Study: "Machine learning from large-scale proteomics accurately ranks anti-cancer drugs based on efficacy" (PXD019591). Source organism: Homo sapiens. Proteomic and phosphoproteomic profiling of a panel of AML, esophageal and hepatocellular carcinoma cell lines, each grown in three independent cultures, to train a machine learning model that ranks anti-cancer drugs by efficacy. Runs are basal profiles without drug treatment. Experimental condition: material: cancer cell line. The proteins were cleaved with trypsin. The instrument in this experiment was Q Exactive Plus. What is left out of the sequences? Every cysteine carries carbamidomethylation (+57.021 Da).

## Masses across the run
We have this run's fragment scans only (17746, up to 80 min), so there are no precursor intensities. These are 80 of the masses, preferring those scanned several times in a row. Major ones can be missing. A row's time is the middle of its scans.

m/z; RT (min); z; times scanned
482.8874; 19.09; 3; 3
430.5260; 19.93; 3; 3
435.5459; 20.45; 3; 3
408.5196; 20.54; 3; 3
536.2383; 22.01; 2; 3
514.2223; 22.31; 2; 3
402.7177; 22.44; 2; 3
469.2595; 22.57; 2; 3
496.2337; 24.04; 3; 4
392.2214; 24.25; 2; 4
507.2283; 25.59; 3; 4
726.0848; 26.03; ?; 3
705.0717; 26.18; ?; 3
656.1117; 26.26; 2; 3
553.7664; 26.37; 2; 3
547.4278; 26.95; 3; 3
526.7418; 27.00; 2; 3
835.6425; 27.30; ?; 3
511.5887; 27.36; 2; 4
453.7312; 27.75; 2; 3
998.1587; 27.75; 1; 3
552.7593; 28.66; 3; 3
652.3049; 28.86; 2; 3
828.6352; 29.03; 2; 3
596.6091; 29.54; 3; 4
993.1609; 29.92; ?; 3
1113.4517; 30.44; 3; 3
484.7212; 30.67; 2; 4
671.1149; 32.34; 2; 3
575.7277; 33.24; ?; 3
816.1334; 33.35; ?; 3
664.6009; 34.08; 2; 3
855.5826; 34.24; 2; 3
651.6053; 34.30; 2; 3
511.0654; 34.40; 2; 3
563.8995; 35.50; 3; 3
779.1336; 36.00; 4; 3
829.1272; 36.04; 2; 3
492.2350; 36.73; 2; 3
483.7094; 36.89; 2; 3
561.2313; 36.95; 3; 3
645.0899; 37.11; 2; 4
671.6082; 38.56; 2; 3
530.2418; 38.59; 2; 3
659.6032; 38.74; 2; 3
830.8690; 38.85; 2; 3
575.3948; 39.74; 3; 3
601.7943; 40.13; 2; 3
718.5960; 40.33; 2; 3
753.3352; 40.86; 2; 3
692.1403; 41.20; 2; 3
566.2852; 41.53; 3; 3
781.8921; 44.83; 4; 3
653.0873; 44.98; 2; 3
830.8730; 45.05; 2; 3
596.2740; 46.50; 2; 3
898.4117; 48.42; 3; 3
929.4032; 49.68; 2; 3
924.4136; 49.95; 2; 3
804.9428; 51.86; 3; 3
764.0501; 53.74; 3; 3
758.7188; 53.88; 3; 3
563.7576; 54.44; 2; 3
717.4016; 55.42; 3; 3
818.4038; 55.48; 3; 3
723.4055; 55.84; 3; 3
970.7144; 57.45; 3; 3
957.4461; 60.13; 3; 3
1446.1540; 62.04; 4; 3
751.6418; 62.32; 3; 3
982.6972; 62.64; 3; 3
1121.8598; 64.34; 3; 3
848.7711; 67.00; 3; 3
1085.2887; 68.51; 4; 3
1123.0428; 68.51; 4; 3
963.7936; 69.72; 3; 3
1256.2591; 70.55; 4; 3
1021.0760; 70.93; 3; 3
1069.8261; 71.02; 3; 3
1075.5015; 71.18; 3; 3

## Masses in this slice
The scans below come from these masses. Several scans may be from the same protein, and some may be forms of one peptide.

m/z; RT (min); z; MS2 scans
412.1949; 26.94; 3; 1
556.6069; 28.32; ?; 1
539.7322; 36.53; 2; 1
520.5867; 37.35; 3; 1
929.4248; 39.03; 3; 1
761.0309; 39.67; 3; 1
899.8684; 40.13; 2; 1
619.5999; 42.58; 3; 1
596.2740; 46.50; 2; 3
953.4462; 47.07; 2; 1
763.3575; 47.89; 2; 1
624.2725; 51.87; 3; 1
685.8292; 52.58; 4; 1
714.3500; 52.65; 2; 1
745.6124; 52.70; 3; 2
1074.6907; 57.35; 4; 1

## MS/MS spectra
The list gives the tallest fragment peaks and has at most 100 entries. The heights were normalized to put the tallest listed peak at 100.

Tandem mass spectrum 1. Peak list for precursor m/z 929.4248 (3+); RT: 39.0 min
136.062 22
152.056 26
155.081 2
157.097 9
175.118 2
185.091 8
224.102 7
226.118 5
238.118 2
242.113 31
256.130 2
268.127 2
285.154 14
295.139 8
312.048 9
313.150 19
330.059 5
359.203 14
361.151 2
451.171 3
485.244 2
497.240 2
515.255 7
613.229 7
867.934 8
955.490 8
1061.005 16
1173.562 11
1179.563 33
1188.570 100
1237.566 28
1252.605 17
Likeliest peptide: SPGAPSAGEAEARPSPSTTPLPDSS[Phospho]PSR
Probability correct: 0.60
Also possible: SPGAPSAGEAEARPSPSTTPLPDS[Phospho]SPSR, probability 0.10; SPGAPSAGEAEARPSPSTT[Phospho]PLPDSSPSR, probability 0.05; SPGAPSAGEAEARPS[Phospho]PSTTPLPDSSPSR, probability 0.05; anything else, probability 0.20
These differ only in where the modification sits.
From: Isoform 2 of NHS-like protein 1 (NHSL1, Q5SYE7-2) (or a close relative)
Marked peaks, assuming the first:
155.081: internal PG
157.097: a2
175.118: y1
185.091: b2
224.102: b3-H2O
226.118: internal PGA
238.118: internal APS-H2O
242.113: b3
256.130: internal APS
285.154: a4
295.139: b4-H2O
313.150: b4
359.203: y3
515.255: y5-H3PO4
613.229: y5
867.934: y17-H3PO4++
1061.005: y21-H3PO4++
1188.570: y24-H3PO4++
1252.605: y26-H3PO4++

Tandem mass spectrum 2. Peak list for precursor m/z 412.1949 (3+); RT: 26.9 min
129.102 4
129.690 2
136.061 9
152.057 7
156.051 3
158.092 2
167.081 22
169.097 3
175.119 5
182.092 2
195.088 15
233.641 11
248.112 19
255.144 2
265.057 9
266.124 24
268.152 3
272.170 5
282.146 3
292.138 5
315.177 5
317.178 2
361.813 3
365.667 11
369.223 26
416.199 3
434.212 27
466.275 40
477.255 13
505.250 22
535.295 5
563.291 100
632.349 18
Likeliest peptide: HGAPAAPS[Phospho]PPPR
Probability correct: 0.99
From: TBC1 domain family member 10B (TBC1D10B, Q4KMP7)
Marked peaks:
158.092: y1-NH3
169.097: internal AP
175.119: y1
182.092: b4++
195.088: b2
233.641: y4++
248.112: b3-H2O
255.144: y2-NH3
265.057: internal PS[Phospho]
266.124: b3
268.152: y5-H3PO4++
272.170: y2
365.667: y6++
369.223: y3
416.199: b5-H2O
434.212: b5
466.275: y4
477.255: a6
505.250: b6
535.295: y5-H3PO4
632.349: y6-H3PO4

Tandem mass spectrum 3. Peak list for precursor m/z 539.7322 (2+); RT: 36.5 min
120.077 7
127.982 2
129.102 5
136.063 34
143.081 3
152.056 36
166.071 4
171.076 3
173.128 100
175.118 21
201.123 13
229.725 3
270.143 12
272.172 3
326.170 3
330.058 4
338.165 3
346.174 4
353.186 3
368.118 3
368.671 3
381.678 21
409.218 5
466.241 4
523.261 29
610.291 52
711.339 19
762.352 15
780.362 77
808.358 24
Likeliest peptide: SIS[Phospho]TSGGSFR
Probability correct: 0.99
From: Keratin, type II cytoskeletal 5 (KRT5, P13647) (or a close relative), a common contaminant
Marked peaks:
173.128: a2
175.118: y1
201.123: b2
270.143: b3-H3PO4
368.118: b3
409.218: y3
466.241: y4
523.261: y5
610.291: y6
711.339: y7
780.362: y8-H3PO4

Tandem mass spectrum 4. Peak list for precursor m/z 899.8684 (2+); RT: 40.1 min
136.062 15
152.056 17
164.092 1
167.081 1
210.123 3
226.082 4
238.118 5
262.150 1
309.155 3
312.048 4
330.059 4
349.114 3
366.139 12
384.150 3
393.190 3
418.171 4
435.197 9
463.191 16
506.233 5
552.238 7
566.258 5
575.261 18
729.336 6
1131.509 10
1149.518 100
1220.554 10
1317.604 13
Likeliest peptide: ENAS[Phospho]PAPGTTAEEAMSR
Probability correct: 0.90
From: Large proline-rich protein BAG6 (BAG6, P46379)
Marked peaks:
226.082: b2-H2O
262.150: y2
384.150: b4-H3PO4
393.190: y3
552.238: b6-H3PO4
566.258: y11-H2O++
575.261: y11++
729.336: y15-H3PO4++
1131.509: y11-H2O
1149.518: y11
1220.554: y12
1317.604: y13

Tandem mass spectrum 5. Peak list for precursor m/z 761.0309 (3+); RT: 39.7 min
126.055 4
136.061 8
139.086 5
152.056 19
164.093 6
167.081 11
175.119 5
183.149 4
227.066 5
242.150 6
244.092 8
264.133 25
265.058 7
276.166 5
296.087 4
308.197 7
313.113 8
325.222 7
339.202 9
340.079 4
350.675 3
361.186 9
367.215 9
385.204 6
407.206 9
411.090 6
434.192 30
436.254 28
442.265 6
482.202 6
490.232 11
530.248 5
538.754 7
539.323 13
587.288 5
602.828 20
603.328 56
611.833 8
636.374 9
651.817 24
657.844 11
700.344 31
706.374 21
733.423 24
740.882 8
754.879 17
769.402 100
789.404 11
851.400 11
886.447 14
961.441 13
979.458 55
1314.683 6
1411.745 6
Likeliest peptide: LQQQHSEQPPLQPS[Phospho]PVMTR
Probability correct: 0.99
From: Torsin-1A-interacting protein 1 (TOR1AIP1, Q5JTV8)
Marked peaks:
175.119: y1
242.150: b2
265.058: internal PS[Phospho]
276.166: y2
308.197: internal PPL
339.202: internal PLQ
385.204: y7-H3PO4++
407.206: y3
434.192: y7++
436.254: internal QPPL
482.202: internal QHSE
490.232: b8++
530.248: b9-NH3++
538.754: b9++
587.288: b10++
602.828: y11-H3PO4++
603.328: y5
651.817: y11++
769.402: y7-H3PO4
851.400: b7
961.441: b8-H2O
979.458: b8

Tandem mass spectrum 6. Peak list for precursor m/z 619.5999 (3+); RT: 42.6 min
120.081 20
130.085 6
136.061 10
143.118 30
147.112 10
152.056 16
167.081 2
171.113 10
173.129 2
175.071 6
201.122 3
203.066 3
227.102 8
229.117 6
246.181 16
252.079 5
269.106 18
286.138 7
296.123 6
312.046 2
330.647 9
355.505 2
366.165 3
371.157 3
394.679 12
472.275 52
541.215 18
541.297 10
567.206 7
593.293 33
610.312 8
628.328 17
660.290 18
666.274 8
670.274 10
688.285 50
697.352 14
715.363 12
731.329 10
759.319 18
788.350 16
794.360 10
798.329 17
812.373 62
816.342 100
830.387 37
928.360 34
Likeliest peptide: MHGGTGFAGIDSSS[Phospho]PEVK
Probability correct: 0.90
Also possible: MHGGTGFAGIDSS[Phospho]SPEVK, probability 0.05
These differ only in where the modification sits.
From: Poly(rC)-binding protein 1 (PCBP1, Q15365)
Marked peaks, assuming the first:
120.081: Imm-F
130.085: y1-NH3
143.118: internal GI-CO
147.112: y1
171.113: internal GI
175.071: internal SS
201.122: internal ID-CO
203.066: internal DS
227.102: internal PE
229.117: internal ID
246.181: y2
269.106: b2
286.138: internal GID
371.157: b8-H2O++
472.275: y4
541.215: b6
541.297: y5-H3PO4
628.328: y6-H3PO4
660.290: a7
670.274: b7-H2O
688.285: b7
715.363: y7-H3PO4
731.329: a8
759.319: b8
788.350: a9
798.329: b9-H2O
816.342: b9
830.387: y8-H3PO4
928.360: y8

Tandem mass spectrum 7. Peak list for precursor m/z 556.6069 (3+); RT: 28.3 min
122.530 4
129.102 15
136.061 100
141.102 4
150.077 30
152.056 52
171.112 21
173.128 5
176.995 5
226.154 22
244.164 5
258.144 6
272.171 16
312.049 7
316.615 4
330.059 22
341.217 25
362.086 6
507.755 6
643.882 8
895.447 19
Likeliest peptide: T[Phospho]PPAPKTPPSSGEPPK
Probability correct: 0.40
Also possible: TPPAPKT[Phospho]PPSSGEPPK, probability 0.20; anything else, probability 0.40
These differ only in where the modification sits.
From: Microtubule-associated protein tau (MAPT, P10636), if the peptide is right
Marked peaks, assuming the first:
129.102: y1-H2O
171.112: y3++
226.154: y2-H2O
244.164: y2
341.217: y3
895.447: y9

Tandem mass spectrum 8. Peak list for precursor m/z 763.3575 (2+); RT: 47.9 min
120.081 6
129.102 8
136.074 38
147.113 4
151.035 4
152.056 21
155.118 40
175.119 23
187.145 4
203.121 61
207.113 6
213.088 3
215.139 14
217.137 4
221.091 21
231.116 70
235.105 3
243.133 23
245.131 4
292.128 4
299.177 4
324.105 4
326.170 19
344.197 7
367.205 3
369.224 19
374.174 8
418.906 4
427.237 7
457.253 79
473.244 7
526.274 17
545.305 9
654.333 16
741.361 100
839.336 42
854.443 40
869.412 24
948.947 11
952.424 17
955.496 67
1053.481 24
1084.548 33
Likeliest peptide: VMLETLSQS[Phospho]PQGR
Probability correct: 0.99
From: Poly(rC)-binding protein 1 (PCBP1, Q15365)
Marked peaks:
175.119: y1
187.145: internal TL-CO
203.121: a2
215.139: internal TL
217.137: internal ML-CO
231.116: b2
243.133: internal LE
245.131: internal ML
344.197: b3
374.174: internal MLE
457.253: y4
473.244: b4
526.274: y5-H3PO4
654.333: y6-H3PO4
741.361: y7-H3PO4
839.336: y7
854.443: y8-H3PO4
952.424: y8
955.496: y9-H3PO4
1053.481: y9
1084.548: y10-H3PO4

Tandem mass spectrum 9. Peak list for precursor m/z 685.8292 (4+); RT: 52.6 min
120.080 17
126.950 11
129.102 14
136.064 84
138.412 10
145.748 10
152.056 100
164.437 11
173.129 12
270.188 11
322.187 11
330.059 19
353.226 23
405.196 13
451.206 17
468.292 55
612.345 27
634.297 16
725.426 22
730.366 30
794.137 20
Likeliest peptide: RIT[Phospho]PLS[Phospho]LQTQGSSHETLNIVEEK
Probability correct: 0.30
Also possible: RIT[Phospho]PLSLQTQGSS[Phospho]HETLNIVEEK, probability 0.10; RIT[Phospho]PLSLQTQGS[Phospho]SHETLNIVEEK, probability 0.10; RIT[Phospho]PLSLQTQGSSHET[Phospho]LNIVEEK, probability 0.05; anything else, probability 0.45
These differ only in where the modification sits.
From: Band 4.1-like protein 2 (EPB41L2, O43491), if the peptide is right
Marked peaks, assuming the first:
129.102: y1-H2O
270.188: b2
353.226: b3-H3PO4
405.196: y3
451.206: b3
730.366: b6-H3PO4

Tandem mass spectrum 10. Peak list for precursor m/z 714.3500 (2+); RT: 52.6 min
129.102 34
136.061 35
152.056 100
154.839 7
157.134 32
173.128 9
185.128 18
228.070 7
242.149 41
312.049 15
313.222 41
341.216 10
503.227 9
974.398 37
Likeliest peptide: ALGVISNFQSS[Phospho]PK
Probability correct: 0.55
Also possible: ALGVISNFQS[Phospho]SPK, probability 0.25; ALGVIS[Phospho]NFQSSPK, probability 0.10
These differ only in where the modification sits.
From: Transmembrane and coiled-coil domains protein 1 (TMCC1, O94876)
Marked peaks, assuming the first:
129.102: y1-H2O
157.134: a2
185.128: b2
242.149: b3
313.222: a4
341.216: b4
974.398: y8

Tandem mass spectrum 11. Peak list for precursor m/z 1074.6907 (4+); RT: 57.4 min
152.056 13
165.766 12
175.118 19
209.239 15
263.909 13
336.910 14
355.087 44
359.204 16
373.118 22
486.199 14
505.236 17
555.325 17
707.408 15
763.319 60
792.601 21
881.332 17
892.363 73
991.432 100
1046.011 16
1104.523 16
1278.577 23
Likeliest peptide: LSSSEETESTQCCPGS[Phospho]PVAQTESPCDLSSIVEEENTDR
Probability correct: 0.15
Also possible: LSSSEETESTQCCPGSPVAQTES[Phospho]PCDLSSIVEEENTDR, probability 0.15; anything else, probability 0.70
These differ only in where the modification sits.
From: A-kinase anchor protein 13 (AKAP13, Q12802), if the peptide is right
Marked peaks, assuming the first:
175.118: y1
373.118: internal PCD
486.199: internal PCDL
505.236: y4
763.319: y6
892.363: y7
991.432: y8
1104.523: y9
1278.577: y11

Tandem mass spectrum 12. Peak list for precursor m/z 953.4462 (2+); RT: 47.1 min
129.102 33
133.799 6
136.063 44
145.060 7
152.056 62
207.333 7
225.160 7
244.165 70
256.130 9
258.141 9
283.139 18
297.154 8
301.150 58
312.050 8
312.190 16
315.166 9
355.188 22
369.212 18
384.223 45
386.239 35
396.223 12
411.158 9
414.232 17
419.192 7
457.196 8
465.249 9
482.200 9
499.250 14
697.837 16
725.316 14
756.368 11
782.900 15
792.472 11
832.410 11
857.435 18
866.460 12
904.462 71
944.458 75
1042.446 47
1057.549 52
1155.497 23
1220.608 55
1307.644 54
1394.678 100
Likeliest peptide: SGVGLSSYLSTEKDAS[Phospho]PK
Probability correct: 0.99
From: Specifically androgen-regulated gene protein (SARG, Q9BW04)
Marked peaks:
129.102: y1-H2O
145.060: b2
244.165: y2
283.139: b4-H2O
301.150: b4
315.166: internal KDA
384.223: y4-H3PO4
386.239: a5
396.223: b5-H2O
411.158: y3
414.232: b5
482.200: y4
499.250: y5-H3PO4
697.837: y13-H3PO4++
725.316: y6
782.900: y15-H3PO4++
857.435: y8-H3PO4
904.462: p-H3PO4++
1042.446: y9
1057.549: y10-H3PO4
1220.608: y11-H3PO4
1307.644: y12-H3PO4
1394.678: y13-H3PO4

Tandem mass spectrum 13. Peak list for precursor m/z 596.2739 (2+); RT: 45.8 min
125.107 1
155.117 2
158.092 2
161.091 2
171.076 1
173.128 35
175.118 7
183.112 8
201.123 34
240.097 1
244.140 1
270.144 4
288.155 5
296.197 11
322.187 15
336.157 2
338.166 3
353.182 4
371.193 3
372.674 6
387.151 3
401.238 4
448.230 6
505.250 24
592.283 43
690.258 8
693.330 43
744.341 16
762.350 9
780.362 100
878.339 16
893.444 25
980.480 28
Likeliest peptide: ISISTSGGS[Phospho]FR
Probability correct: 0.98
From: Keratin, type II cytoskeletal 5 (KRT5, P13647) (or a close relative), a common contaminant
Marked peaks:
158.092: y1-NH3
173.128: a2
175.118: y1
183.112: b2-H2O
201.123: b2
270.144: internal SIS-H2O
288.155: internal SIS
296.197: b3-H2O
322.187: y2
387.151: y7-H2O++
401.238: b4
448.230: y4-H3PO4
505.250: y5-H3PO4
592.283: y6-H3PO4
690.258: y6
693.330: y7-H3PO4
780.362: y8-H3PO4
878.339: y8
893.444: y9-H3PO4
980.480: y10-H3PO4

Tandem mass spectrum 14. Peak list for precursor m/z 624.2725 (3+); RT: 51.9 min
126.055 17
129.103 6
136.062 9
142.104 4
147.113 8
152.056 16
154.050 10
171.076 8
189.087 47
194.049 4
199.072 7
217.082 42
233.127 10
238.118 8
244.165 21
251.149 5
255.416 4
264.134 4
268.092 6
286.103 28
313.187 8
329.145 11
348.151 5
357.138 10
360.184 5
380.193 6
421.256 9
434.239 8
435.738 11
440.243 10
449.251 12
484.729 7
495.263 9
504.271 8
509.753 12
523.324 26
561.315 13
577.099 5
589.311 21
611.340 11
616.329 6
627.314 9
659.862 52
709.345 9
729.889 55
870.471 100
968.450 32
Likeliest peptide: SES[Phospho]APTLHPYSPLS[Phospho]PK
Probability correct: 0.75
Also possible: S[Phospho]ESAPTLHPYSPLS[Phospho]PK, probability 0.15; SES[Phospho]APTLHPYS[Phospho]PLSPK, probability 0.05
These differ only in where the modification sits.
From: RelA-associated inhibitor (PPP1R13L, Q8WUF5)
Marked peaks, assuming the first:
129.103: y1-H2O
147.113: y1
189.087: a2
199.072: b2-H2O
217.082: b2
244.165: y2
251.149: internal LH
286.103: b3-H3PO4
313.187: y3-H3PO4
357.138: b4-H3PO4
435.738: y8-H3PO4++
449.251: internal PTLH
484.729: y8++
504.271: y9-H3PO4++
523.324: y5-H3PO4
611.340: y11-H3PO4++
659.862: y12-H3PO4++
870.471: y8-H3PO4
968.450: y8

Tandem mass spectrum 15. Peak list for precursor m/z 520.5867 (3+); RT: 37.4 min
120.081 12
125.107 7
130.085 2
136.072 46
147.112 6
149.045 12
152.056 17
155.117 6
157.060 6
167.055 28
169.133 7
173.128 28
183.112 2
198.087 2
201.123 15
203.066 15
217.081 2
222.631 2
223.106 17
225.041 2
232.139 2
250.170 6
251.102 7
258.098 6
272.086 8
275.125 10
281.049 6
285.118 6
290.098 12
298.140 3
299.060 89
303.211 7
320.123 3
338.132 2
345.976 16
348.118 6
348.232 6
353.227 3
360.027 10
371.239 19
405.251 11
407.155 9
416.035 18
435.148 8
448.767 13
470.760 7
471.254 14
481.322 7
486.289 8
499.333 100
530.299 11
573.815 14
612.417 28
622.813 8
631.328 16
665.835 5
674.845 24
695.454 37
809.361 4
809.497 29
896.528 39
Likeliest peptide: LSDSYSNT[Phospho]LPVRK
Probability correct: 0.99
From: BAR/IMD domain-containing adapter protein 2 (BAIAP2, Q9UQB8)
Marked peaks:
130.085: y1-NH3
147.112: y1
173.128: a2
183.112: b2-H2O
201.123: b2
203.066: internal SD
223.106: internal SY-CO
250.170: y4++
251.102: internal SY
272.086: internal SDS-H2O
290.098: internal SDS
298.140: b3-H2O
303.211: y2
320.123: internal SYS-H2O
338.132: internal SYS
348.232: y6-H3PO4++
353.227: internal PVR
405.251: y7-H3PO4++
448.767: y8-H3PO4++
481.322: y4-H2O
499.333: y4
530.299: y9-H3PO4++
573.815: y10-H3PO4++
612.417: y5
631.328: y11-H3PO4++
674.845: y12-H3PO4++
695.454: y6-H3PO4
809.497: y7-H3PO4
896.528: y8-H3PO4

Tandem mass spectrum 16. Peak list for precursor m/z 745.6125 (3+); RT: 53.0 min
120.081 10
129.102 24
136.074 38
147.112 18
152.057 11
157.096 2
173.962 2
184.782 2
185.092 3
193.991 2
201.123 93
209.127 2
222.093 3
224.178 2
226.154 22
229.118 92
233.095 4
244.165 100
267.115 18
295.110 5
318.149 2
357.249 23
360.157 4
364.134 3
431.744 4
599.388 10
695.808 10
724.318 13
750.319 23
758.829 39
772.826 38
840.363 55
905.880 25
Likeliest peptide: VEMYS[Phospho]GS[Phospho]DDDDDFNKLPK
Probability correct: 0.50
Also possible: VEMY[Phospho]SGS[Phospho]DDDDDFNKLPK, probability 0.35
These differ only in where the modification sits.
From: Eukaryotic translation initiation factor 5B (EIF5B, O60841)
Marked peaks, assuming the first:
120.081: Imm-F
129.102: y1-H2O
136.074: Imm-Y
147.112: y1
201.123: a2
226.154: y2-H2O
229.118: b2
244.165: y2
267.115: internal MY-CO
295.110: internal MY
357.249: y3
360.157: b3
599.388: y5
695.808: y12-H3PO4++
724.318: y13-H3PO4++

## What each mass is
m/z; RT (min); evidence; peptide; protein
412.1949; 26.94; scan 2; HGAPAAPS[Phospho]PPPR; TBC1D10B
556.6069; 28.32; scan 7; T[Phospho]PPAPKTPPSSGEPPK (only a guess); MAPT, if the peptide is right
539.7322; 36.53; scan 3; SIS[Phospho]TSGGSFR; KRT5 (or a close relative), a contaminant
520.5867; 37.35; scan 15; LSDSYSNT[Phospho]LPVRK; BAIAP2
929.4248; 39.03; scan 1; SPGAPSAGEAEARPSPSTTPLPDSS[Phospho]PSR (site uncertain); NHSL1 (or a close relative)
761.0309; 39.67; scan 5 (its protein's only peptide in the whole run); LQQQHSEQPPLQPS[Phospho]PVMTR; TOR1AIP1 (rests on one peptide)
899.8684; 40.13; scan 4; ENAS[Phospho]PAPGTTAEEAMSR; BAG6
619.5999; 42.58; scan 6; MHGGTGFAGIDSSS[Phospho]PEVK (site uncertain); PCBP1
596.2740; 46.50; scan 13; ISISTSGGS[Phospho]FR; KRT5 (or a close relative), a contaminant
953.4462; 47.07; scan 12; SGVGLSSYLSTEKDAS[Phospho]PK; SARG
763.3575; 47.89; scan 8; VMLETLSQS[Phospho]PQGR; PCBP1
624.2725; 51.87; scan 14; SES[Phospho]APTLHPYSPLS[Phospho]PK (site uncertain); PPP1R13L
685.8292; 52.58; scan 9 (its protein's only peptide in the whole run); RIT[Phospho]PLS[Phospho]LQTQGSSHETLNIVEEK (only a guess); EPB41L2, if the peptide is right (rests on one peptide)
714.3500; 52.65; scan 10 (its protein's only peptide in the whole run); ALGVISNFQSS[Phospho]PK (site uncertain); TMCC1 (rests on one peptide)
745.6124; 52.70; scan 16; VEMYS[Phospho]GS[Phospho]DDDDDFNKLPK (site uncertain); EIF5B
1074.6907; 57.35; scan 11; LSSSEETESTQCCPGS[Phospho]PVAQTESPCDLSSIVEEENTDR (only a guess); AKAP13, if the peptide is right

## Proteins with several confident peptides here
- Scans 3 and 13: 2 peptides of Keratin, type II cytoskeletal 5 (KRT5, P13647), a common contaminant. These scans cover residues 74-84 of its 590 residues.
- Scans 6 and 8: 2 peptides of Poly(rC)-binding protein 1 (PCBP1, Q15365). These scans cover residues 165-177 and 251-268 of its 356 residues.